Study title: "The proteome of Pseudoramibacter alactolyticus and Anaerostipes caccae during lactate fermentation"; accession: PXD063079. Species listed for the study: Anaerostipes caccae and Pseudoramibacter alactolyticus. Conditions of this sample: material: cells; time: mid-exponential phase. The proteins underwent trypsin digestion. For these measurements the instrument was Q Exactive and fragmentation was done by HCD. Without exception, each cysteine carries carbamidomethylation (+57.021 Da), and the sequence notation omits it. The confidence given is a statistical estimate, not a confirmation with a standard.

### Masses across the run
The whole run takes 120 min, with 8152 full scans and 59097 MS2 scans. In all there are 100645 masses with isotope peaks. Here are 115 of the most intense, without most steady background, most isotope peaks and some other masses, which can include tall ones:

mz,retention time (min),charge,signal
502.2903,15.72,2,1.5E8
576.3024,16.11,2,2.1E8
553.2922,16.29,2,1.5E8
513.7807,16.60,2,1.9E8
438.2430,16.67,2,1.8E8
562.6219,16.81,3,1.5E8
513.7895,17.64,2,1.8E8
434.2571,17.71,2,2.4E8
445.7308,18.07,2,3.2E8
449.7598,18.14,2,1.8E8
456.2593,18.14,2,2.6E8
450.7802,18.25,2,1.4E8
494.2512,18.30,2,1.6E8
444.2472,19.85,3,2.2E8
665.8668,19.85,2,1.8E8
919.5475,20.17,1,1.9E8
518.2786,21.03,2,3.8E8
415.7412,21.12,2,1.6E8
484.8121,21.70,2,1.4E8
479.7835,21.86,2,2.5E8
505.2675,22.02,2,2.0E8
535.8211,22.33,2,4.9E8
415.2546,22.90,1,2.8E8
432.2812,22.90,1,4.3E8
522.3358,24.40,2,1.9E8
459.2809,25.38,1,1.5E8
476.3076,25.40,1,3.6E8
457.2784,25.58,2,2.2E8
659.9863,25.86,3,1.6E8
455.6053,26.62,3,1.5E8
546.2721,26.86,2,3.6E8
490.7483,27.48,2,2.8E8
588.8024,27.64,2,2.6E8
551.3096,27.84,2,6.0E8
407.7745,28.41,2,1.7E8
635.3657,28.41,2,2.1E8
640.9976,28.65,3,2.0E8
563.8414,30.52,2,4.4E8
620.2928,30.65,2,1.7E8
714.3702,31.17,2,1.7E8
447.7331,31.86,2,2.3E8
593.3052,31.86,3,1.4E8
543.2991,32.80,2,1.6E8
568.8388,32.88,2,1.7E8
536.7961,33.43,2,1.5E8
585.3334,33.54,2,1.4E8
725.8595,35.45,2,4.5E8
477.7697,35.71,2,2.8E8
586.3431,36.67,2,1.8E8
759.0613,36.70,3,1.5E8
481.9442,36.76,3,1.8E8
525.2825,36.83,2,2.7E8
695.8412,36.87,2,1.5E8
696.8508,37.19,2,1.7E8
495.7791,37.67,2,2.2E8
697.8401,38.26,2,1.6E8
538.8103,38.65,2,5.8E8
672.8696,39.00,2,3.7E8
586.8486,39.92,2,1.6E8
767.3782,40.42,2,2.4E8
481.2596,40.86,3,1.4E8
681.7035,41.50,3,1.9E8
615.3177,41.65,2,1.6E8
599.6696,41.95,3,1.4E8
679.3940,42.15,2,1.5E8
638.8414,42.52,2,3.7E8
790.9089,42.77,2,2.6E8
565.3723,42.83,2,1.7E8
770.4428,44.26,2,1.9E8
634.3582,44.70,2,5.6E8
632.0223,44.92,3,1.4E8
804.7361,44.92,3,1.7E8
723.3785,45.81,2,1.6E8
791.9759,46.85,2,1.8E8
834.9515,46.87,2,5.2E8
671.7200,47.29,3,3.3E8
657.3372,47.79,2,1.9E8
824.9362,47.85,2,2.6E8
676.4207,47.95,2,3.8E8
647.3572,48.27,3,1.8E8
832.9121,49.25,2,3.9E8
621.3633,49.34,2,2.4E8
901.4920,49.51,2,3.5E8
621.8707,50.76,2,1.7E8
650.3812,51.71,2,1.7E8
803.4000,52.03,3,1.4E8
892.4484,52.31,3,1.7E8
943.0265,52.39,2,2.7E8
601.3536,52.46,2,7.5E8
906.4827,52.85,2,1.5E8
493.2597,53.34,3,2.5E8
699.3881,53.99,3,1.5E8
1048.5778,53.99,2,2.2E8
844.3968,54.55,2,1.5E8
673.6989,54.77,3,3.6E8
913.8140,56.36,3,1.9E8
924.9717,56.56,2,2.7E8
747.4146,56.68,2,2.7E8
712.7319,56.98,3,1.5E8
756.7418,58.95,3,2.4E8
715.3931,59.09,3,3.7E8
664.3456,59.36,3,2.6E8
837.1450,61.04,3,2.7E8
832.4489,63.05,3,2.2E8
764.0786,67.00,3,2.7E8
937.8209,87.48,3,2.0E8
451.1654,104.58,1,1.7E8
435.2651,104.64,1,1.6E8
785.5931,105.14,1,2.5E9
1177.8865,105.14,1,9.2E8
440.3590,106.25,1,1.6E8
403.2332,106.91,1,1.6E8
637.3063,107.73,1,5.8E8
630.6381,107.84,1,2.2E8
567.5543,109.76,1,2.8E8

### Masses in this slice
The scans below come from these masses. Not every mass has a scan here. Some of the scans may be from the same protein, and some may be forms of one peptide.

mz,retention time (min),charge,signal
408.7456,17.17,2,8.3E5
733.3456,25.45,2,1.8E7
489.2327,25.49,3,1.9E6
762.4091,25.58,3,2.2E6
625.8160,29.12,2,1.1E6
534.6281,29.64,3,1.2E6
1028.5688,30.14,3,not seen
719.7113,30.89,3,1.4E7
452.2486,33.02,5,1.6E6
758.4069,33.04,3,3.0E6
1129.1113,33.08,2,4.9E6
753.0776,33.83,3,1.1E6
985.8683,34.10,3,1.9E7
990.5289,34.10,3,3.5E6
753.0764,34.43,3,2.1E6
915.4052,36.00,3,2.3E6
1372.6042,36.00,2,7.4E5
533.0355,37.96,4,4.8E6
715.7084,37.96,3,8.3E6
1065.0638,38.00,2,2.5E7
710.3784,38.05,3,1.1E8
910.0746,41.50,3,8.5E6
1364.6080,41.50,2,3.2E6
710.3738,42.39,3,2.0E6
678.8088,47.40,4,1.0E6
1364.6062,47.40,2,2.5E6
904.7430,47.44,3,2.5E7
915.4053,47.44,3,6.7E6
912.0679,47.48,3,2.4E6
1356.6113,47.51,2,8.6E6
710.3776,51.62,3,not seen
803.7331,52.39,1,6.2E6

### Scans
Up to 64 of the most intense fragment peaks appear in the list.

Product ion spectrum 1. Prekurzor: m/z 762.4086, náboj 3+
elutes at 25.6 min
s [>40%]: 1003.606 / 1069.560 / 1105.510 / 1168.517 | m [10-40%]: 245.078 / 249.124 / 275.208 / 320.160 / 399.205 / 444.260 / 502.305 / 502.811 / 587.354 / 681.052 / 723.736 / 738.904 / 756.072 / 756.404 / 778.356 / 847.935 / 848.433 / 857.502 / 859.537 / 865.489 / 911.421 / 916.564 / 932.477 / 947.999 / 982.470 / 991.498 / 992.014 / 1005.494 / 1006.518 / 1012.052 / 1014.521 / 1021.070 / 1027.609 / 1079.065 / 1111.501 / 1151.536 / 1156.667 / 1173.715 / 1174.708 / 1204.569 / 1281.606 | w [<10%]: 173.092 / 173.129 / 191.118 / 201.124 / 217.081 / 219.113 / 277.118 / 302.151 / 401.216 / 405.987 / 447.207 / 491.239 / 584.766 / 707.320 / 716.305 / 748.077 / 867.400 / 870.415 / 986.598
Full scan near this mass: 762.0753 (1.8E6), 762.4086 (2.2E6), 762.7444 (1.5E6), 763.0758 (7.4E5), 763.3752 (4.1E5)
Top hit: DEGPRPGTTAEGISGLRPAFKK with an M+1 precursor (prob. 99%)
Source protein: Acetyl-CoA acetyltransferase (ANACAC_00256, B0M9N4, Anaerostipes caccae)
Identified fragments: 275.208 -> y_2, 859.537 -> y_7, 916.564 -> y_8, 1003.606 -> y_9, 502.305 -> y_9++, 1173.715 -> y_11, 587.354 -> y_11++, 865.489 -> y_17++, 245.078 -> b_2, 911.421 -> b_9, 982.470 -> b_10, 1111.501 -> b_11, 1168.517 -> b_12, 584.766 -> b_12++, 1281.606 -> b_13, 847.935 -> b_17++, 1005.494 -> b_20++, 1069.560 -> b_21++, 1156.667 -> y_11-NH3, 1012.052 -> y_20-NH3++, 447.207 -> b_9-H2O++, 217.081 -> a_2, 756.072 -> parent-H2O+++, 756.404 -> parent-NH3+++, 173.092 -> int TA, 173.129 -> int IS-CO, 191.118 -> int AF-CO, 201.124 -> int IS, 219.113 -> int AF, 444.260 -> int PAFK, 502.811 -> y_9++ 13C, 848.433 -> b_17++ 13C, 1174.708 -> y_11 13C

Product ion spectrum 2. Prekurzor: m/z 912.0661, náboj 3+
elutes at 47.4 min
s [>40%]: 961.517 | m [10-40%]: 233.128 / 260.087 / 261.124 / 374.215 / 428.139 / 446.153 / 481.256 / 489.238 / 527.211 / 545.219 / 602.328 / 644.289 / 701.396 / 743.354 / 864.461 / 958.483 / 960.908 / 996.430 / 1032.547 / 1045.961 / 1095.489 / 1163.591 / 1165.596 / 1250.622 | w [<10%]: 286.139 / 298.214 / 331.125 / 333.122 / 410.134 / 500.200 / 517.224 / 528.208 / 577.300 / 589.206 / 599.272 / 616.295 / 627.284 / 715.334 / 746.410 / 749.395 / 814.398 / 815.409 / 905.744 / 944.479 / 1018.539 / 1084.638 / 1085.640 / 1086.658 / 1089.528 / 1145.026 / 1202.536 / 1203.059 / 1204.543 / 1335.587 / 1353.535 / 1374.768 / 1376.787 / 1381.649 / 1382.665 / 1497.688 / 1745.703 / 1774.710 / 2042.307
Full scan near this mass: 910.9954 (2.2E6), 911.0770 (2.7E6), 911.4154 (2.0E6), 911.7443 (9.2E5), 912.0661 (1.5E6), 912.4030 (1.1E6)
Top hit: SGDADVVVAGGCENMSMAPYVLDQAR and a sodium ion in place of a proton (+21.982 Da), position not fixed by the fragments (prob. 90%)
Source protein: Acetyl-CoA acetyltransferase (ANACAC_00256, B0M9N4, Anaerostipes caccae)
Identified fragments: 374.215 -> y_3, 489.238 -> y_4, 602.328 -> y_5, 701.396 -> y_6, 864.461 -> y_7, 961.517 -> y_8, 481.256 -> y_8++, 1032.547 -> y_9, 1163.591 -> y_10, 1250.622 -> y_11, 1381.649 -> y_12, 960.908 -> y_17++, 996.430 -> y_18++, 1045.961 -> y_19++, 1095.489 -> y_20++, 1145.026 -> y_21++, 1202.536 -> y_22++, 260.087 -> b_3, 331.125 -> b_4, 446.153 -> b_5, 545.219 -> b_6, 644.289 -> b_7, 743.354 -> b_8, 814.398 -> b_9, 1353.535 -> b_14, 944.479 -> y_8-NH3, 428.139 -> b_5-H2O, 527.211 -> b_6-H2O, 517.224 -> a_6, 616.295 -> a_7, 233.128 -> int PY-CO, 261.124 -> int PY, 286.139 -> int ADV, 298.214 -> int VVV, 333.122 -> int NMS

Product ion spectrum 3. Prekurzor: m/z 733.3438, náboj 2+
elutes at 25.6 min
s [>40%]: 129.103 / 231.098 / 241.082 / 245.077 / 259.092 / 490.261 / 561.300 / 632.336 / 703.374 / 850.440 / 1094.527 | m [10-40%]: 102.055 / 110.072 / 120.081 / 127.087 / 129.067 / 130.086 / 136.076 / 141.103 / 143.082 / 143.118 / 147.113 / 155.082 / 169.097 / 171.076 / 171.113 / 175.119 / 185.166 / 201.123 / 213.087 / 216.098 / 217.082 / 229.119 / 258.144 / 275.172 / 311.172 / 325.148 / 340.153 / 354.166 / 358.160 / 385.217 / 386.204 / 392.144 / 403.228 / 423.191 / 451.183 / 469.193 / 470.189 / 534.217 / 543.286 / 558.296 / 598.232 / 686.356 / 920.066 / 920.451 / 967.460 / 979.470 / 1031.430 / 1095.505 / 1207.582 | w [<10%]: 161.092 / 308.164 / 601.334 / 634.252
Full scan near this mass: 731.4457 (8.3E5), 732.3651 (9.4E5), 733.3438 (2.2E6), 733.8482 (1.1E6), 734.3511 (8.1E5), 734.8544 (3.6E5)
Top hit: EELDEFAAASQQK (prob. 99%)
Source protein: Acetyl-CoA acetyltransferase (ANACAC_00256, B0M9N4, Anaerostipes caccae)
Identified fragments: 147.113 -> y_1, 275.172 -> y_2, 403.228 -> y_3, 490.261 -> y_4, 561.300 -> y_5, 632.336 -> y_6, 703.374 -> y_7, 850.440 -> y_8, 979.470 -> y_9, 1207.582 -> y_11, 259.092 -> b_2, 129.103 -> y_1-H2O, 130.086 -> y_1-NH3, 258.144 -> y_2-NH3, 385.217 -> y_3-H2O, 386.204 -> y_3-NH3, 543.286 -> y_5-H2O, 686.356 -> y_7-NH3, 241.082 -> b_2-H2O, 354.166 -> b_3-H2O, 469.193 -> b_4-H2O, 598.232 -> b_5-H2O, 102.055 -> a_1, 231.098 -> a_2, 143.082 -> int AA, 201.123 -> int LD-CO, 216.098 -> int SQ, 217.082 -> int DE-CO, 229.119 -> int LD, 245.077 -> int DE, 358.160 -> int ELD, 392.144 -> int DEF, 120.081 -> immonium F

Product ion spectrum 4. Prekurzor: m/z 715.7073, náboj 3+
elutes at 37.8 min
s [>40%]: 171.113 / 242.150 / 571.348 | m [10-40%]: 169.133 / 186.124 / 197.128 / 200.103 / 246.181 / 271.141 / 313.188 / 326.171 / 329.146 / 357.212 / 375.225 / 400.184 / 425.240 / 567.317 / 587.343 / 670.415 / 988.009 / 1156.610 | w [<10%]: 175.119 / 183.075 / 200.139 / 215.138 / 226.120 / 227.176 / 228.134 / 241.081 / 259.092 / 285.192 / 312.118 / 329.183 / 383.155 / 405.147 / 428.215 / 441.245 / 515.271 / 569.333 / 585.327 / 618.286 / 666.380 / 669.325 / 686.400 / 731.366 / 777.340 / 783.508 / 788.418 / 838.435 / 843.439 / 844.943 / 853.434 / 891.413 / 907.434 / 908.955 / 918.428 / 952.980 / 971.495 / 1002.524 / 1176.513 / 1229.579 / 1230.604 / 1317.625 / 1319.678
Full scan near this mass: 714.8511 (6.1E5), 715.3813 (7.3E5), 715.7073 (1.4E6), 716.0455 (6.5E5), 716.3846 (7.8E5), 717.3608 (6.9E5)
Top hit: unknown

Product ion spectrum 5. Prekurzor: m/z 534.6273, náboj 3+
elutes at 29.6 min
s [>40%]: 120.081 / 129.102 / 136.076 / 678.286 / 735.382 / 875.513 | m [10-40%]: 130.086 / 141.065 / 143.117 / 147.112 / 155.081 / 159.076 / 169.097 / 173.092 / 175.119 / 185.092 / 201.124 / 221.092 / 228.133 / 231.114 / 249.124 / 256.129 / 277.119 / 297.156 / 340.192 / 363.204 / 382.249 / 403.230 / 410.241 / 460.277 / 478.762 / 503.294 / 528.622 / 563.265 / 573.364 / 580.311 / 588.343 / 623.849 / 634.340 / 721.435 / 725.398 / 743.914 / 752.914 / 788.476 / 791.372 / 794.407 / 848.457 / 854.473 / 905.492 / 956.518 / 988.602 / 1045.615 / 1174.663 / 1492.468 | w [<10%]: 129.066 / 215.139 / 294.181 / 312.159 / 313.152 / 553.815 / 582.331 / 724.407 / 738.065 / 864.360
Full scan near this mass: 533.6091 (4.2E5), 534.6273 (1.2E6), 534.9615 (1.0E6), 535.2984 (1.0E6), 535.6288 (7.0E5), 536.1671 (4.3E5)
Top hit: PGTTAEGISGLRPAFK (prob. 99%)
Source protein: Acetyl-CoA acetyltransferase (ANACAC_00256, B0M9N4, Anaerostipes caccae)
Identified fragments: 147.112 -> y_1, 294.181 -> y_2, 788.476 -> y_7, 875.513 -> y_8, 988.602 -> y_9, 1045.615 -> y_10, 1174.663 -> y_11, 724.407 -> y_14++, 752.914 -> y_15++, 155.081 -> b_2, 256.129 -> b_3, 129.102 -> y_1-H2O, 130.086 -> y_1-NH3, 743.914 -> y_15-H2O++, 228.133 -> a_3, 528.622 -> parent-H2O+++, 120.081 -> immonium F

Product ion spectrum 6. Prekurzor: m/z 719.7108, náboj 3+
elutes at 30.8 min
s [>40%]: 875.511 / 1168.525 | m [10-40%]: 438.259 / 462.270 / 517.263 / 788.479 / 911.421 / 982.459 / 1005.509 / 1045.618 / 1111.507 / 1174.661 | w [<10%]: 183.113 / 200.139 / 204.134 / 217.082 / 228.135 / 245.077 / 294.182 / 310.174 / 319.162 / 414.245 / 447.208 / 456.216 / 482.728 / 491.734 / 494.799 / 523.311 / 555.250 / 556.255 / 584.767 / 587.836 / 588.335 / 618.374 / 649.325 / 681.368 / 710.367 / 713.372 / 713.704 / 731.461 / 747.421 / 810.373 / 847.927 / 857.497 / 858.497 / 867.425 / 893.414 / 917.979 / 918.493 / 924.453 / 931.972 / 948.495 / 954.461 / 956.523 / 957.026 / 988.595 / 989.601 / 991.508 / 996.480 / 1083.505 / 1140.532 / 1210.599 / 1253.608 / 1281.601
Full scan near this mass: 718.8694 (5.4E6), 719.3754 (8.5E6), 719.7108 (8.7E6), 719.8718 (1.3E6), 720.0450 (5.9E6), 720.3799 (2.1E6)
Top hit: DEGPRPGTTAEGISGLRPAFK with an M+1 precursor (prob. 99%)
Source protein: Acetyl-CoA acetyltransferase (ANACAC_00256, B0M9N4, Anaerostipes caccae)
Identified fragments: 294.182 -> y_2, 183.113 -> y_3++, 462.270 -> y_4, 618.374 -> y_5, 731.461 -> y_6, 788.479 -> y_7, 875.511 -> y_8, 438.259 -> y_8++, 988.595 -> y_9, 494.799 -> y_9++, 1045.618 -> y_10, 523.311 -> y_10++, 1174.661 -> y_11, 587.836 -> y_11++, 956.523 -> y_19++, 245.077 -> b_2, 555.250 -> b_5, 810.373 -> b_8, 911.421 -> b_9, 456.216 -> b_9++, 982.459 -> b_10, 491.734 -> b_10++, 1111.507 -> b_11, 556.255 -> b_11++, 1168.525 -> b_12, 584.767 -> b_12++, 1281.601 -> b_13, 847.927 -> b_17++, 931.972 -> b_19++, 1005.509 -> b_20++, 857.497 -> y_8-H2O, 893.414 -> b_9-H2O, 447.208 -> b_9-H2O++, 482.728 -> b_10-H2O++, 217.082 -> a_2, 954.461 -> a_10, 1083.505 -> a_11, 1140.532 -> a_12, 1253.608 -> a_13, 713.372 -> parent-H2O+++, 713.704 -> parent-NH3+++, 414.245 -> int SGLR, 588.335 -> y_11++ 13C, 858.497 -> y_8-H2O 13C, 957.026 -> y_19++ 13C, 989.601 -> y_9 13C

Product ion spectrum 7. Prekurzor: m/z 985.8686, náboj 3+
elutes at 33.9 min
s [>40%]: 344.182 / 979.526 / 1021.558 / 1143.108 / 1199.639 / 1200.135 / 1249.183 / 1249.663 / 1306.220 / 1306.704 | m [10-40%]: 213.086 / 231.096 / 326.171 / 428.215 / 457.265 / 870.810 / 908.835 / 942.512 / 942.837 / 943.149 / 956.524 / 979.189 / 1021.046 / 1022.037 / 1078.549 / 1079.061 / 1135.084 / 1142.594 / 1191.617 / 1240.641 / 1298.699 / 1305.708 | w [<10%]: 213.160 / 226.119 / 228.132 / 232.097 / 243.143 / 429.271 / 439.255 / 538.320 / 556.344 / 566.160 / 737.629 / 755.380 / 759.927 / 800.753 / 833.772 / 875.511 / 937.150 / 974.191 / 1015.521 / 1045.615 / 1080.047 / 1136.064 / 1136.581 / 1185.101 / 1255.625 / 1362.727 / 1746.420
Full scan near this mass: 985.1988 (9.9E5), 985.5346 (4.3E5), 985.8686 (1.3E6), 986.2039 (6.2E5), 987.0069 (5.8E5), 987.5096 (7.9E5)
Top hit: ETIIVNKDEGPRPGTTAEGISGLRPAFK with an M+2 precursor (prob. 90%)
Source protein: Acetyl-CoA acetyltransferase (ANACAC_00256, B0M9N4, Anaerostipes caccae)
Identified fragments: 875.511 -> y_8, 1045.615 -> y_10, 956.524 -> y_19++, 1021.046 -> y_20++, 1078.549 -> y_21++, 1142.594 -> y_22++, 1199.639 -> y_23++, 1249.183 -> y_24++, 1305.708 -> y_25++, 870.810 -> y_25+++, 231.096 -> b_2, 344.182 -> b_3, 457.265 -> b_4, 556.344 -> b_5, 1240.641 -> y_24-NH3++, 213.086 -> b_2-H2O, 326.171 -> b_3-H2O, 439.255 -> b_4-H2O, 538.320 -> b_5-H2O, 429.271 -> a_4, 979.189 -> parent-H2O+++, 979.526 -> parent-NH3+++, 428.215 -> int PGTTA, 1200.135 -> y_23++ 13C, 1306.220 -> y_25++ 13C

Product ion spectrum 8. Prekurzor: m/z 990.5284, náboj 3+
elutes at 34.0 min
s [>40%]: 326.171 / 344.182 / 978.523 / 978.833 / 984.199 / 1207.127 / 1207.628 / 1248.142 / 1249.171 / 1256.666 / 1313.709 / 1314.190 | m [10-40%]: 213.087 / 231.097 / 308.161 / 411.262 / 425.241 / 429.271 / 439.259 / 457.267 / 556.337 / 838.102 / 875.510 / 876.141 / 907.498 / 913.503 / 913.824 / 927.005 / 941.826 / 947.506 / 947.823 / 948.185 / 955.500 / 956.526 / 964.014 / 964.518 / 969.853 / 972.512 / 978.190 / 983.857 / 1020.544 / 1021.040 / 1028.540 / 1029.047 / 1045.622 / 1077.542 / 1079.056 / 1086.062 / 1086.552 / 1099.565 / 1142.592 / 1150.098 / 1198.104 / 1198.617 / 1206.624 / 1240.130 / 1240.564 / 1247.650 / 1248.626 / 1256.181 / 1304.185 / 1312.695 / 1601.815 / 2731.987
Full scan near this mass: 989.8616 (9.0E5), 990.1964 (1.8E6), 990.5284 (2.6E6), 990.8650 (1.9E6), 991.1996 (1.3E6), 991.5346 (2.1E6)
Top hit: ETIIVNKDEGPRP[Oxidation]GTTAEGISGLRPAFK (prob. 35%); or something else (prob. 65%)
Source protein: Acetyl-CoA acetyltransferase (ANACAC_00256, B0M9N4, Anaerostipes caccae), if the peptide is right
Identified fragments: 875.510 -> y_8, 1045.622 -> y_10, 964.518 -> y_19++, 1029.047 -> y_20++, 1086.552 -> y_21++, 1207.628 -> y_23++, 1313.709 -> y_25++, 876.141 -> y_25+++, 231.097 -> b_2, 344.182 -> b_3, 457.267 -> b_4, 556.337 -> b_5, 913.503 -> b_8, 1099.565 -> b_10, 927.005 -> y_18-H2O++, 1020.544 -> y_20-NH3++, 1077.542 -> y_21-H2O++, 1198.617 -> y_23-H2O++, 1248.142 -> y_24-H2O++, 213.087 -> b_2-H2O, 326.171 -> b_3-H2O, 439.259 -> b_4-H2O, 429.271 -> a_4

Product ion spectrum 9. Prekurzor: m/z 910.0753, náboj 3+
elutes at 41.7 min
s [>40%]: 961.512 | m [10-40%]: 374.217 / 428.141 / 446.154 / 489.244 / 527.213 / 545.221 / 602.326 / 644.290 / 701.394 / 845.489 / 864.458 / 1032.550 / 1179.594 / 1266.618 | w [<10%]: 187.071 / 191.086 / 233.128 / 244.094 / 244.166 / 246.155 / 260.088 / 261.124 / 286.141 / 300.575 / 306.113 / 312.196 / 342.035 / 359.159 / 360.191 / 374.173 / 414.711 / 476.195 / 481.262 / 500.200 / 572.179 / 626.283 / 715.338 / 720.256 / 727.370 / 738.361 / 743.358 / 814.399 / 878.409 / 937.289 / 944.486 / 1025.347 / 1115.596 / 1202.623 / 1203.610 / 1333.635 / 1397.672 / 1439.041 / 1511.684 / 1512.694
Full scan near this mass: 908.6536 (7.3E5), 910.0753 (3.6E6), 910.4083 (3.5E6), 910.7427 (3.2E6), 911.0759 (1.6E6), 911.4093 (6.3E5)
Against scan 2, the neutral mass is about 5.97 Da lighter. Recurring here: that scan's y_3, y_4, y_5, y_6, y_7, y_8, y_8++ and y_9.
Top hit: SGDADVVVAGGCENMSM[Oxidation]APYVLDQAR (prob. 99%)
Source protein: Acetyl-CoA acetyltransferase (ANACAC_00256, B0M9N4, Anaerostipes caccae)
Identified fragments: 246.155 -> y_2, 374.217 -> y_3, 489.244 -> y_4, 602.326 -> y_5, 701.394 -> y_6, 864.458 -> y_7, 961.512 -> y_8, 481.262 -> y_8++, 1032.550 -> y_9, 1179.594 -> y_10, 1266.618 -> y_11, 1397.672 -> y_12, 1511.684 -> y_13, 260.088 -> b_3, 446.154 -> b_5, 545.221 -> b_6, 644.290 -> b_7, 743.358 -> b_8, 814.399 -> b_9, 944.486 -> y_8-NH3, 1202.623 -> y_11-CH4SO, 428.141 -> b_5-H2O, 527.213 -> b_6-H2O, 626.283 -> b_7-H2O, 187.071 -> int DA, 233.128 -> int PY-CO, 244.094 -> int EN, 261.124 -> int PY, 286.141 -> int ADV, 306.113 -> int SM[Oxidation]A, 360.191 -> int PYV, 1512.694 -> y_13 13C

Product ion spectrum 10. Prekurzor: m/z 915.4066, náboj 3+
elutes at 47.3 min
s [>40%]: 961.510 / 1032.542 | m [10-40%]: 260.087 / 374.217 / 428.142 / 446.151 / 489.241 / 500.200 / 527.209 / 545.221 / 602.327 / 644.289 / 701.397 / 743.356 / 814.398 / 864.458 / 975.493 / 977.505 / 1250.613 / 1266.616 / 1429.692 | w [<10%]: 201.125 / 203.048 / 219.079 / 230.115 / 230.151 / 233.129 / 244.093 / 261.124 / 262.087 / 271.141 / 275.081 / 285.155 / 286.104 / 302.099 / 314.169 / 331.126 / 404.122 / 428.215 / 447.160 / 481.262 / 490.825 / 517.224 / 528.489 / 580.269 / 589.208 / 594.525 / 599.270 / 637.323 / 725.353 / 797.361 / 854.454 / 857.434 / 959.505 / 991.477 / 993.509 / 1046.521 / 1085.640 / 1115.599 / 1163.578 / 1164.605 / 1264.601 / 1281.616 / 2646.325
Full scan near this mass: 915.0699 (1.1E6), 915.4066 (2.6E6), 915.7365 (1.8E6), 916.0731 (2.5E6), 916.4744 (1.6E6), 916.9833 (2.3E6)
Compared with scan 9, the neutral mass is about 15.99 Da heavier. Shared peaks include scan 9's y_4, y_5, y_6, y_7, y_8, y_8++, y_9 and y_11.
Top hit: SGDADVVVAGGCENM[Oxidation]SM[Oxidation]APYVLDQAR (prob. 99%)
Source protein: Acetyl-CoA acetyltransferase (ANACAC_00256, B0M9N4, Anaerostipes caccae)
Identified fragments: 374.217 -> y_3, 489.241 -> y_4, 602.327 -> y_5, 701.397 -> y_6, 864.458 -> y_7, 961.510 -> y_8, 481.262 -> y_8++, 1032.542 -> y_9, 1266.616 -> y_11, 260.087 -> b_3, 331.126 -> b_4, 446.151 -> b_5, 545.221 -> b_6, 644.289 -> b_7, 743.356 -> b_8, 814.398 -> b_9, 428.142 -> b_5-H2O, 527.209 -> b_6-H2O, 725.353 -> b_8-H2O, 517.224 -> a_6, 219.079 -> int M[Oxidation]A, 233.129 -> int PY-CO, 244.093 -> int EN, 261.124 -> int PY, 262.087 -> int NM[Oxidation], 275.081 -> int GGC, 285.155 -> int VAGG, 302.099 -> int DAD, 314.169 -> int DVV, 404.122 -> int CEN, 428.215 -> int LDQA

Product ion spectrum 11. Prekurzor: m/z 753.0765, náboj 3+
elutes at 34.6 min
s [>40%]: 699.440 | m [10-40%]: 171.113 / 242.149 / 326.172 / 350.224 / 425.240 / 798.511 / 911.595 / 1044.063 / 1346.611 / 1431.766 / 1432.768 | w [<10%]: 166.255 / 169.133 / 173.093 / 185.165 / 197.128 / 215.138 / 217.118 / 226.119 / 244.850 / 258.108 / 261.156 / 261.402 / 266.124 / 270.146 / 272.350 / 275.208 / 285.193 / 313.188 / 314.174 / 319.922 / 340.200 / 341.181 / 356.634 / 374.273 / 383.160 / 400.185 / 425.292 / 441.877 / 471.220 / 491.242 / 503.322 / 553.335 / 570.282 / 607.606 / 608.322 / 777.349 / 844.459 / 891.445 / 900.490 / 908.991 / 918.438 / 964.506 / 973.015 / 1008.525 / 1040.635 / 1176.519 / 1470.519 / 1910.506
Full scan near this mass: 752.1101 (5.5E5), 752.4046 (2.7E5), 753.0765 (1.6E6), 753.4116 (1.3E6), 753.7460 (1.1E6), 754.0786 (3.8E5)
Top hit: AVAAQEAGKFDEEIVPVEVKK (prob. 99%)
Source protein: Acetyl-CoA acetyltransferase (ANACAC_00256, B0M9N4, Anaerostipes caccae)
Identified fragments: 275.208 -> y_2, 374.273 -> y_3, 503.322 -> y_4, 699.440 -> y_6, 350.224 -> y_6++, 798.511 -> y_7, 911.595 -> y_8, 1040.635 -> y_9, 1431.766 -> y_12, 844.459 -> y_15++, 908.991 -> y_16++, 973.015 -> y_17++, 1008.525 -> y_18++, 1044.063 -> y_19++, 171.113 -> b_2, 242.149 -> b_3, 313.188 -> b_4, 570.282 -> b_6, 1346.611 -> b_13, 900.490 -> y_16-NH3++, 964.506 -> y_17-NH3++, 285.193 -> a_4, 169.133 -> int VP-CO, 197.128 -> int VP, 258.108 -> int QE, 326.172 -> int PVE, 400.185 -> int AAQE, 425.240 -> int VPVE, 553.335 -> int PVEVK, 1432.768 -> y_12 13C

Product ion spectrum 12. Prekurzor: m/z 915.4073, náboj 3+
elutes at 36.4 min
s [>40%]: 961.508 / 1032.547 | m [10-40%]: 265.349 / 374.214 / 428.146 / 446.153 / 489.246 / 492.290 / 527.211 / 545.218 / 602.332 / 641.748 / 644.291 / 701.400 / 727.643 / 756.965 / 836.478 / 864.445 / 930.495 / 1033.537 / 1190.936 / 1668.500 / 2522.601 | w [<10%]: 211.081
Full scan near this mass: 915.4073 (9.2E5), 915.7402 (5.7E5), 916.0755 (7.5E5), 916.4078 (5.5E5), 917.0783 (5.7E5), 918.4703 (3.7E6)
Same precursor as scan 10, but 11 min earlier. The peaks in common include scan 10's b_7, y_3, y_4, y_5, y_6, y_7, y_8 and y_9.
Top hit: SGDADVVVAGGCENM[Oxidation]SM[Oxidation]APYVLDQAR (prob. 90%)
Source protein: Acetyl-CoA acetyltransferase (ANACAC_00256, B0M9N4, Anaerostipes caccae)
Identified fragments: 374.214 -> y_3, 489.246 -> y_4, 602.332 -> y_5, 701.400 -> y_6, 864.445 -> y_7, 961.508 -> y_8, 1032.547 -> y_9, 446.153 -> b_5, 545.218 -> b_6, 644.291 -> b_7, 428.146 -> b_5-H2O, 527.211 -> b_6-H2O

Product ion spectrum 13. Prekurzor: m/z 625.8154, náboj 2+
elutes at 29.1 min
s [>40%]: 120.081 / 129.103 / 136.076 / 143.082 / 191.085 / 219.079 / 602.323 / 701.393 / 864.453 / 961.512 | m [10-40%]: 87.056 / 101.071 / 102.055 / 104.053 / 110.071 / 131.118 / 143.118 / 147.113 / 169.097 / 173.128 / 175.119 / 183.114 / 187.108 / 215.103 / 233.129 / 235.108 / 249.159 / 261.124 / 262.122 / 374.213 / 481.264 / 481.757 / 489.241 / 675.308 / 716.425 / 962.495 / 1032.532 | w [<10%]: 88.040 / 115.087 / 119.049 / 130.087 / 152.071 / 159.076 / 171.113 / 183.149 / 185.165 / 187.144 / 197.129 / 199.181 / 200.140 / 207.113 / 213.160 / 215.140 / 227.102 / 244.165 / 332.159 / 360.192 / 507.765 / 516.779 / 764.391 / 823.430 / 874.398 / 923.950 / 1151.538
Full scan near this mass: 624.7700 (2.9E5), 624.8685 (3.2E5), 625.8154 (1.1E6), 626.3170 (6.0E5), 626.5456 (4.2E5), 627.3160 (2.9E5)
Compared with scan 9, the neutral mass is about 1477.59 Da lighter. Recurring here: that scan's y_3, y_4, y_5, y_6, y_7, y_8, y_8++ and y_9.
Top hit: SMAPYVLDQAR (prob. 99%)
Source protein: Acetyl-CoA acetyltransferase (ANACAC_00256, B0M9N4, Anaerostipes caccae)
Identified fragments: 175.119 -> y_1, 374.213 -> y_3, 489.241 -> y_4, 602.323 -> y_5, 701.393 -> y_6, 864.453 -> y_7, 961.512 -> y_8, 481.264 -> y_8++, 1032.532 -> y_9, 516.779 -> y_9++, 219.079 -> b_2, 507.765 -> y_9-H2O++, 191.085 -> a_2, 262.122 -> a_3, 169.097 -> int AP, 185.165 -> int VL-CO, 213.160 -> int VL, 233.129 -> int PY-CO, 261.124 -> int PY, 332.159 -> int APY, 360.192 -> int PYV, 88.040 -> immonium D, 101.071 -> immonium Q, 104.053 -> immonium M, 136.076 -> immonium Y

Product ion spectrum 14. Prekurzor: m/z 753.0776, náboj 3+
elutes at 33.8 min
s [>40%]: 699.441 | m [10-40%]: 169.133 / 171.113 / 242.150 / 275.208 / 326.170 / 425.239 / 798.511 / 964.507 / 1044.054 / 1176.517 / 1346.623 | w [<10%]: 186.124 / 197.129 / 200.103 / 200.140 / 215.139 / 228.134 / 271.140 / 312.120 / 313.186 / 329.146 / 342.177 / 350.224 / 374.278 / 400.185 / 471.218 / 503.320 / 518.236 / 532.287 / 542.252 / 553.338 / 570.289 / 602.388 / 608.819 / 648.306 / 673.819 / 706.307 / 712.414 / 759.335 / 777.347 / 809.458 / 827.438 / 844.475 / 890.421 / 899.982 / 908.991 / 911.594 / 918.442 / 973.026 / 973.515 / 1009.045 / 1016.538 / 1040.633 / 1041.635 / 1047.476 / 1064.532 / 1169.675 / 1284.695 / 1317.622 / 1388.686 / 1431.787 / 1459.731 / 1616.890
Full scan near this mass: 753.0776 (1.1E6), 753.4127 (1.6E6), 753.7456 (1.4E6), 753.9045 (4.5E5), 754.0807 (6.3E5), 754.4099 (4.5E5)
Same precursor as scan 11. Shared peaks include scan 11's y_7, y_8, y_9, y_12, y_15++, y_16++, y_17++ and y_19++.
Top hit: AVAAQEAGKFDEEIVPVEVKK (prob. 99%)
Source protein: Acetyl-CoA acetyltransferase (ANACAC_00256, B0M9N4, Anaerostipes caccae)
Identified fragments: 275.208 -> y_2, 374.278 -> y_3, 503.320 -> y_4, 602.388 -> y_5, 699.441 -> y_6, 350.224 -> y_6++, 798.511 -> y_7, 911.594 -> y_8, 1040.633 -> y_9, 1169.675 -> y_10, 1284.695 -> y_11, 1431.787 -> y_12, 1616.890 -> y_14, 844.475 -> y_15++, 908.991 -> y_16++, 973.026 -> y_17++, 1044.054 -> y_19++, 171.113 -> b_2, 242.150 -> b_3, 313.186 -> b_4, 570.289 -> b_6, 973.515 -> b_10, 1346.623 -> b_13, 673.819 -> b_13++, 899.982 -> y_16-H2O++, 964.507 -> y_17-NH3++, 169.133 -> int VP-CO, 186.124 -> int GK, 197.129 -> int VP, 200.103 -> int AQ, 271.140 -> int AAQ, 326.170 -> int PVE, 329.146 -> int AQE, 400.185 -> int AAQE, 425.239 -> int VPVE, 553.338 -> int PVEVK, 1041.635 -> y_9 13C

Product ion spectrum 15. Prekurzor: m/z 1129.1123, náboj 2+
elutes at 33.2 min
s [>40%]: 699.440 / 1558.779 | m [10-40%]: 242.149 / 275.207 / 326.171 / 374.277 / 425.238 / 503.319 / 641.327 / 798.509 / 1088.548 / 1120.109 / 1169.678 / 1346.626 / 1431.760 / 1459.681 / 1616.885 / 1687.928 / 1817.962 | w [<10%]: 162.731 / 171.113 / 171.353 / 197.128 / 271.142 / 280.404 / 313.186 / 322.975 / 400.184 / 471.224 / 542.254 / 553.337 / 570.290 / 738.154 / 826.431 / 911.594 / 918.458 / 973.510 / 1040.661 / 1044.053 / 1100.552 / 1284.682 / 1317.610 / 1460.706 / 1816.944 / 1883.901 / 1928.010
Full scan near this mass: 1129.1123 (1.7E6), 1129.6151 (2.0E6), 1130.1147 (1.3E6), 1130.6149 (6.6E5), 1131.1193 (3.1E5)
The same neutral mass as scan 14, at another charge. The peaks in common include scan 14's y_4, y_6, y_7, y_8, y_10, y_12, y_14 and y_19++.
Top hit: AVAAQEAGKFDEEIVPVEVKK (prob. 99%)
Source protein: Acetyl-CoA acetyltransferase (ANACAC_00256, B0M9N4, Anaerostipes caccae)
Identified fragments: 275.207 -> y_2, 374.277 -> y_3, 503.319 -> y_4, 699.440 -> y_6, 798.509 -> y_7, 911.594 -> y_8, 1169.678 -> y_10, 1431.760 -> y_12, 1616.885 -> y_14, 1687.928 -> y_15, 1816.944 -> y_16, 1044.053 -> y_19++, 171.113 -> b_2, 242.149 -> b_3, 313.186 -> b_4, 570.290 -> b_6, 641.327 -> b_7, 826.431 -> b_9, 973.510 -> b_10, 1088.548 -> b_11, 1346.626 -> b_13, 1558.779 -> b_15, 1928.010 -> y_17-NH3, 1120.109 -> parent-H2O++, 197.128 -> int VP, 271.142 -> int AAQ, 326.171 -> int PVE, 400.184 -> int AAQE, 425.238 -> int VPVE, 553.337 -> int PVEVK, 1817.962 -> y_16 13C

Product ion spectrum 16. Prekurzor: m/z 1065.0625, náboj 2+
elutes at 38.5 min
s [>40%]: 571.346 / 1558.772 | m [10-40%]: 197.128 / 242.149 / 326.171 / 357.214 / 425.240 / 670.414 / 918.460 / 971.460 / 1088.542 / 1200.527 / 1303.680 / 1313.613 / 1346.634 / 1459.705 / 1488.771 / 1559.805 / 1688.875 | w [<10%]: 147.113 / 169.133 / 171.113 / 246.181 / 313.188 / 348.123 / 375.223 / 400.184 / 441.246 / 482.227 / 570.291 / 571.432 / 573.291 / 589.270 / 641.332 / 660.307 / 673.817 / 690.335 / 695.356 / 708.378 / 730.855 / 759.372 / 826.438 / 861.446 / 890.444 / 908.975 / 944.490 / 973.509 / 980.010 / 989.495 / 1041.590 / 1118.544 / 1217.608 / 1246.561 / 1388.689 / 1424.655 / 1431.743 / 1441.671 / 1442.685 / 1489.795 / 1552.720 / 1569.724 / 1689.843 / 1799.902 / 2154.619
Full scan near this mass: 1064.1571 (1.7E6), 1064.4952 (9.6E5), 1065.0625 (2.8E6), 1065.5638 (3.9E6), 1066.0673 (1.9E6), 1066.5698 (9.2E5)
Against scan 11, the neutral mass is about 128.10 Da lighter. Shared peaks include that scan's b_2, b_3, b_4, b_6 and b_13. Moved by the same mass: scan 11's y_2 to 147.113 (y_1 here), y_3 to 246.181 (y_2 here), y_4 to 375.223 (y_3 here), y_6 to 571.346 (y_5 here), y_7 to 670.414 (y_6 here).
Top hit: AVAAQEAGKFDEEIVPVEVK (prob. 99%)
Source protein: Acetyl-CoA acetyltransferase (ANACAC_00256, B0M9N4, Anaerostipes caccae)
Identified fragments: 147.113 -> y_1, 246.181 -> y_2, 375.223 -> y_3, 571.346 -> y_5, 670.414 -> y_6, 1041.590 -> y_9, 1303.680 -> y_11, 1688.875 -> y_15, 908.975 -> y_16++, 944.490 -> y_17++, 980.010 -> y_18++, 171.113 -> b_2, 242.149 -> b_3, 313.188 -> b_4, 441.246 -> b_5, 570.291 -> b_6, 641.332 -> b_7, 826.438 -> b_9, 973.509 -> b_10, 1088.542 -> b_11, 1346.634 -> b_13, 673.817 -> b_13++, 1459.705 -> b_14, 1558.772 -> b_15, 357.214 -> y_3-H2O, 1799.902 -> y_16-NH3, 1442.685 -> b_14-NH3, 169.133 -> int VP-CO, 197.128 -> int VP, 326.171 -> int PVE, 400.184 -> int AAQE, 425.240 -> int VPVE

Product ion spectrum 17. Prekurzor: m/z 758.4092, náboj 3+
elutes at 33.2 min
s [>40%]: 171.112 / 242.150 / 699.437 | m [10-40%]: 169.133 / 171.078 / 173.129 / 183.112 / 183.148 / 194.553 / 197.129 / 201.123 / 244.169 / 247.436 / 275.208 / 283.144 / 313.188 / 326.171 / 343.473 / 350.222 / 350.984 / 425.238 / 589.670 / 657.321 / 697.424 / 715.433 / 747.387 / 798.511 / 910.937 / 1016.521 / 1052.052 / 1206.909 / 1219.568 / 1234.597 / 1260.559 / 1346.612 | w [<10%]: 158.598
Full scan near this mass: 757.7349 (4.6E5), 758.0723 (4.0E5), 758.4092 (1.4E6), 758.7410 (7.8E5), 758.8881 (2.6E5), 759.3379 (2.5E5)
Top hit: no reliable match

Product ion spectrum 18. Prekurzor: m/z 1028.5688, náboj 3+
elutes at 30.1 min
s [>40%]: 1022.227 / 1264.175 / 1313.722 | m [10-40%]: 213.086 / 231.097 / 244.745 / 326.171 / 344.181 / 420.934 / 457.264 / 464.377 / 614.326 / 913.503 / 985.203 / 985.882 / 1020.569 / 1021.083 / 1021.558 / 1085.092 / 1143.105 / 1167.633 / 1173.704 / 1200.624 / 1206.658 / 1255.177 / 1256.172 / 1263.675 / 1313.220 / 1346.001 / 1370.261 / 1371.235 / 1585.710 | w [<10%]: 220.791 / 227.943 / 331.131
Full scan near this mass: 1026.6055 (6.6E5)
Top hit: ETIIVNKDEGPRPGTTAEGISGLRPAFKK with an M+2 precursor (prob. 90%)
Source protein: Acetyl-CoA acetyltransferase (ANACAC_00256, B0M9N4, Anaerostipes caccae)
Identified fragments: 1173.704 -> y_11, 1020.569 -> y_20++, 1085.092 -> y_21++, 1206.658 -> y_23++, 1263.675 -> y_24++, 1313.220 -> y_25++, 231.097 -> b_2, 344.181 -> b_3, 457.264 -> b_4, 913.503 -> b_8, 213.086 -> b_2-H2O, 326.171 -> b_3-H2O, 1022.227 -> parent-NH3+++, 1264.175 -> y_24++ 13C, 1313.722 -> y_25++ 13C

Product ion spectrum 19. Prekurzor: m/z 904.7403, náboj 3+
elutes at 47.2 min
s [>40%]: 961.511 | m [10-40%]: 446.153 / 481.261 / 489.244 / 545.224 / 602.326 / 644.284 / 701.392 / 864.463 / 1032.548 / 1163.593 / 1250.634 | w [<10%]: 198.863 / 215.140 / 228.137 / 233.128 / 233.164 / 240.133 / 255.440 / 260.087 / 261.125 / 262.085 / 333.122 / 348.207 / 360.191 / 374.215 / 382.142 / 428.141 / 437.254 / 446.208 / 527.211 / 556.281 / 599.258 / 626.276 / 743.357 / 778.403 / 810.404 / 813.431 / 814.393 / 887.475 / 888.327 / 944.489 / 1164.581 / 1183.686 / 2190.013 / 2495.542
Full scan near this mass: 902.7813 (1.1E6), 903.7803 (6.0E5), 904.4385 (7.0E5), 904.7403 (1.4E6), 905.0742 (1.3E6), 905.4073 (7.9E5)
Against scan 9, this peptide measures about 16.00 Da lighter. The peaks in common include that scan's y_3, y_4, y_5, y_6, y_7, y_8, y_8++ and y_9. Shifted by that mass: scan 9's y_10 to 1163.593, y_11 to 1250.634.
Top hit: SGDADVVVAGGCENMSMAPYVLDQAR (prob. 99%)
Source protein: Acetyl-CoA acetyltransferase (ANACAC_00256, B0M9N4, Anaerostipes caccae)
Identified fragments: 374.215 -> y_3, 489.244 -> y_4, 602.326 -> y_5, 701.392 -> y_6, 864.463 -> y_7, 961.511 -> y_8, 481.261 -> y_8++, 1032.548 -> y_9, 1163.593 -> y_10, 1250.634 -> y_11, 260.087 -> b_3, 446.153 -> b_5, 545.224 -> b_6, 644.284 -> b_7, 743.357 -> b_8, 814.393 -> b_9, 944.489 -> y_8-NH3, 428.141 -> b_5-H2O, 527.211 -> b_6-H2O, 626.276 -> b_7-H2O, 228.137 -> int VAG, 233.128 -> int PY-CO, 261.125 -> int PY, 333.122 -> int NMS, 360.191 -> int PYV

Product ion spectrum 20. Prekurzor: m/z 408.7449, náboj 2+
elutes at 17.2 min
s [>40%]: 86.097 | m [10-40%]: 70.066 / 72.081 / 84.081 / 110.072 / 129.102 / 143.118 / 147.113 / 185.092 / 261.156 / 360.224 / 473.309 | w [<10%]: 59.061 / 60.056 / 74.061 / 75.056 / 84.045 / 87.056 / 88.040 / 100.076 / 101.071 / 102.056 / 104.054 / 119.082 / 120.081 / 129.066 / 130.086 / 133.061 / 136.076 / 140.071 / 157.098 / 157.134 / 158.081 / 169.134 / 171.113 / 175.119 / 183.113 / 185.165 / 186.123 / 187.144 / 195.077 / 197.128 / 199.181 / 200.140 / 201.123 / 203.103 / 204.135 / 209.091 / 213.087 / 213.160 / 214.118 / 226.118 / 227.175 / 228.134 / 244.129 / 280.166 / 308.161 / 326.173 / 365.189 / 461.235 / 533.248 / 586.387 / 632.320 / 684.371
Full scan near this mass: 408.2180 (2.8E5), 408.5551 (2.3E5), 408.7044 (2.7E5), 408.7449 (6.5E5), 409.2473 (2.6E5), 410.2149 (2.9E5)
Top hit: ETIIVNK (prob. 99%)
Source protein: Acetyl-CoA acetyltransferase (ANACAC_00256, B0M9N4, Anaerostipes caccae)
Identified fragments: 147.113 -> y_1, 261.156 -> y_2, 360.224 -> y_3, 473.309 -> y_4, 586.387 -> y_5, 129.102 -> y_1-H2O, 130.086 -> y_1-NH3, 244.129 -> y_2-NH3, 213.087 -> b_2-H2O, 326.173 -> b_3-H2O, 102.056 -> a_1, 203.103 -> a_2, 185.165 -> int IV-CO, 186.123 -> int VN-CO, 199.181 -> int II-CO, 213.160 -> int IV, 214.118 -> int VN, 227.175 -> int II, 72.081 -> immonium V, 74.061 -> immonium T, 84.045 -> immonium E-H2O, 84.081 -> immonium K-NH3, 86.097 -> immonium L/I, 87.056 -> immonium N

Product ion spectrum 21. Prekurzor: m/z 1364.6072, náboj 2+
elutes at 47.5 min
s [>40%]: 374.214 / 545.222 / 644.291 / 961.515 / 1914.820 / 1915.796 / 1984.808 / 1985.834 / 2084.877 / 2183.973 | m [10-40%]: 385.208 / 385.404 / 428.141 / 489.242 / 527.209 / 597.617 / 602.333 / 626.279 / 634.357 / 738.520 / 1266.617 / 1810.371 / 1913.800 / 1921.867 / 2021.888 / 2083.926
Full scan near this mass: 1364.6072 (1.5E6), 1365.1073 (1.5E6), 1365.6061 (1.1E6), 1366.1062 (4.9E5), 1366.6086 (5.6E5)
The same neutral mass as scan 9, at another charge, but 6 min later. Shared peaks include scan 9's b_6, b_7, y_3, y_4, y_5, y_8 and y_11.
Top hit: SGDADVVVAGGCENMSM[Oxidation]APYVLDQAR (prob. 85%); or something else (prob. 15%)
Source protein: Acetyl-CoA acetyltransferase (ANACAC_00256, B0M9N4, Anaerostipes caccae)
Identified fragments: 374.214 -> y_3, 489.242 -> y_4, 602.333 -> y_5, 961.515 -> y_8, 1266.617 -> y_11, 1914.820 -> y_17, 1985.834 -> y_18, 2183.973 -> y_20, 545.222 -> b_6, 644.291 -> b_7, 1921.867 -> y_18-CH4SO, 428.141 -> b_5-H2O, 527.209 -> b_6-H2O, 626.279 -> b_7-H2O, 385.208 -> int ADVV

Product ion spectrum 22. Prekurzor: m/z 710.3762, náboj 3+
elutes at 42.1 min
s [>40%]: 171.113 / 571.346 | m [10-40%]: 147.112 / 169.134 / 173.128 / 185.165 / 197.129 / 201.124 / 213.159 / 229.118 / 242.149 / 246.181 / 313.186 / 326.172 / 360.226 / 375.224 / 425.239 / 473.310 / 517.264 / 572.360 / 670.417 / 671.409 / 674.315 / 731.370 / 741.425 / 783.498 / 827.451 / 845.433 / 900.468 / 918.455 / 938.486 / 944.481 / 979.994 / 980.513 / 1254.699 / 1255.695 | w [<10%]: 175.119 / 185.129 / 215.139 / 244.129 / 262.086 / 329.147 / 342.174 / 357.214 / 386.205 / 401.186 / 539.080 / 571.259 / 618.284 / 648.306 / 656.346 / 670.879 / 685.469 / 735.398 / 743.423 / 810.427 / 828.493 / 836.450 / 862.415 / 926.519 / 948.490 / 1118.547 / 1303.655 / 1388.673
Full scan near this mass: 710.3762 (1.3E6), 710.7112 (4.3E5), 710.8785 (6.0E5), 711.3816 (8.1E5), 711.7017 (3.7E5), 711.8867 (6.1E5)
The same neutral mass as scan 16, in a different charge state, but 4 min later. The peaks in common include scan 16's y_1, y_2, y_3, y_5, y_6, y_11, y_17++ and y_18++.
Top hit: AVAAQEAGKFDEEIVPVEVK (prob. 99%)
Source protein: Acetyl-CoA acetyltransferase (ANACAC_00256, B0M9N4, Anaerostipes caccae)
Identified fragments: 147.112 -> y_1, 246.181 -> y_2, 375.224 -> y_3, 571.346 -> y_5, 670.417 -> y_6, 783.498 -> y_7, 1303.655 -> y_11, 944.481 -> y_17++, 979.994 -> y_18++, 171.113 -> b_2, 242.149 -> b_3, 313.186 -> b_4, 357.214 -> y_3-H2O, 900.468 -> y_16-NH3++, 326.172 -> int PVE, 329.147 -> int AQE, 386.205 -> int EAGK, 425.239 -> int VPVE

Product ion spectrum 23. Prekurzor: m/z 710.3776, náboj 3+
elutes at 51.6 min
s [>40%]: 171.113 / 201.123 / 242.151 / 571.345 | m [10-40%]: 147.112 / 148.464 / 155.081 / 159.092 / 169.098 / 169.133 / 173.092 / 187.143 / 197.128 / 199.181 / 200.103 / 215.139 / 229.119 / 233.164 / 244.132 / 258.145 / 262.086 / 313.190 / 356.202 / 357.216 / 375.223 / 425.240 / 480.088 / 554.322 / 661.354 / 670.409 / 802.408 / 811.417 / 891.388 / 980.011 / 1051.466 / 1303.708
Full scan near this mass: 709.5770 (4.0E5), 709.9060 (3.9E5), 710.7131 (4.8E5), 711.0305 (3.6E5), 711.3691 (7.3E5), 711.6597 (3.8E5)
The same neutral mass as scan 16, in a different charge state, but 13 min later. The peaks in common include scan 16's b_2, b_3, b_4, y_1, y_3, y_5, y_6 and y_18++.
Top hit: AVAAQEAGKFDEEIVPVEVK (prob. 90%)
Source protein: Acetyl-CoA acetyltransferase (ANACAC_00256, B0M9N4, Anaerostipes caccae)
Identified fragments: 147.112 -> y_1, 375.223 -> y_3, 571.345 -> y_5, 670.409 -> y_6, 980.011 -> y_18++, 171.113 -> b_2, 242.151 -> b_3, 313.190 -> b_4, 357.216 -> y_3-H2O, 554.322 -> y_5-NH3, 425.240 -> int VPVE

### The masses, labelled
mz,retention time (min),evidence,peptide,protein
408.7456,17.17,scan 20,ETIIVNK,Acetyl-CoA acetyltransferase (B0M9N4)
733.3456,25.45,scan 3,EELDEFAAASQQK,Acetyl-CoA acetyltransferase (B0M9N4)
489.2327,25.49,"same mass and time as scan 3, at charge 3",EELDEFAAASQQK,Acetyl-CoA acetyltransferase (B0M9N4)
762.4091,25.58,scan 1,DEGPRPGTTAEGISGLRPAFKK with an M+1 precursor,Acetyl-CoA acetyltransferase (B0M9N4)
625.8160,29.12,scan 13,SMAPYVLDQAR,Acetyl-CoA acetyltransferase (B0M9N4)
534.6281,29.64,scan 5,PGTTAEGISGLRPAFK,Acetyl-CoA acetyltransferase (B0M9N4)
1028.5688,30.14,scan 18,ETIIVNKDEGPRPGTTAEGISGLRPAFKK with an M+2 precursor,Acetyl-CoA acetyltransferase (B0M9N4)
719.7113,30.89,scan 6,DEGPRPGTTAEGISGLRPAFK with an M+1 precursor,Acetyl-CoA acetyltransferase (B0M9N4)
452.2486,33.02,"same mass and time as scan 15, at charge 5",AVAAQEAGKFDEEIVPVEVKK,Acetyl-CoA acetyltransferase (B0M9N4)
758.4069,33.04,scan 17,unknown,-
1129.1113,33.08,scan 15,AVAAQEAGKFDEEIVPVEVKK,Acetyl-CoA acetyltransferase (B0M9N4)
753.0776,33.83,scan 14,AVAAQEAGKFDEEIVPVEVKK,Acetyl-CoA acetyltransferase (B0M9N4)
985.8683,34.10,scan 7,ETIIVNKDEGPRPGTTAEGISGLRPAFK with an M+2 precursor,Acetyl-CoA acetyltransferase (B0M9N4)
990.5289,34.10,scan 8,ETIIVNKDEGPRP[Oxidation]GTTAEGISGLRPAFK (only a guess),"Acetyl-CoA acetyltransferase (B0M9N4), if the peptide is right"
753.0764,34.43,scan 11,AVAAQEAGKFDEEIVPVEVKK,Acetyl-CoA acetyltransferase (B0M9N4)
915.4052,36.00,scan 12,SGDADVVVAGGCENM[Oxidation]SM[Oxidation]APYVLDQAR,Acetyl-CoA acetyltransferase (B0M9N4)
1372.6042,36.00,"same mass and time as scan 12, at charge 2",SGDADVVVAGGCENM[Oxidation]SM[Oxidation]APYVLDQAR,Acetyl-CoA acetyltransferase (B0M9N4)
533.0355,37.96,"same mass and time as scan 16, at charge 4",AVAAQEAGKFDEEIVPVEVK,Acetyl-CoA acetyltransferase (B0M9N4)
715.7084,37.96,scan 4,unknown,-
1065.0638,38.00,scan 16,AVAAQEAGKFDEEIVPVEVK,Acetyl-CoA acetyltransferase (B0M9N4)
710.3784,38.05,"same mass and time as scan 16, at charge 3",AVAAQEAGKFDEEIVPVEVK,Acetyl-CoA acetyltransferase (B0M9N4)
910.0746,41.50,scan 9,SGDADVVVAGGCENMSM[Oxidation]APYVLDQAR,Acetyl-CoA acetyltransferase (B0M9N4)
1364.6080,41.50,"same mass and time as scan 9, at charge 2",SGDADVVVAGGCENMSM[Oxidation]APYVLDQAR,Acetyl-CoA acetyltransferase (B0M9N4)
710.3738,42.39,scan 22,AVAAQEAGKFDEEIVPVEVK,Acetyl-CoA acetyltransferase (B0M9N4)
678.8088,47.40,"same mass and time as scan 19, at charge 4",SGDADVVVAGGCENMSMAPYVLDQAR,Acetyl-CoA acetyltransferase (B0M9N4)
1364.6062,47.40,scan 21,SGDADVVVAGGCENMSM[Oxidation]APYVLDQAR,Acetyl-CoA acetyltransferase (B0M9N4)
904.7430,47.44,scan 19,SGDADVVVAGGCENMSMAPYVLDQAR,Acetyl-CoA acetyltransferase (B0M9N4)
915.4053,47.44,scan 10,SGDADVVVAGGCENM[Oxidation]SM[Oxidation]APYVLDQAR,Acetyl-CoA acetyltransferase (B0M9N4)
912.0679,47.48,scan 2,"SGDADVVVAGGCENMSMAPYVLDQAR plus a sodium ion in place of a proton (+21.982 Da), site not determined",Acetyl-CoA acetyltransferase (B0M9N4)
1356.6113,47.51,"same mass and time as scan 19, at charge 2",SGDADVVVAGGCENMSMAPYVLDQAR,Acetyl-CoA acetyltransferase (B0M9N4)
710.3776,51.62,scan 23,AVAAQEAGKFDEEIVPVEVK,Acetyl-CoA acetyltransferase (B0M9N4)
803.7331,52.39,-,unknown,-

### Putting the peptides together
- Scans 1, 2, 3, 5, 6, 7, 9, 10, 11, 12, 13, 14, 15, 16, 18, 19, 20, 21, 22 and 23: 11 peptides of Acetyl-CoA acetyltransferase (ANACAC_00256, B0M9N4, Anaerostipes caccae). These scans cover residues 105-130, 174-207 and 210-238 of its 393 residues. Scan 8 may belong here too.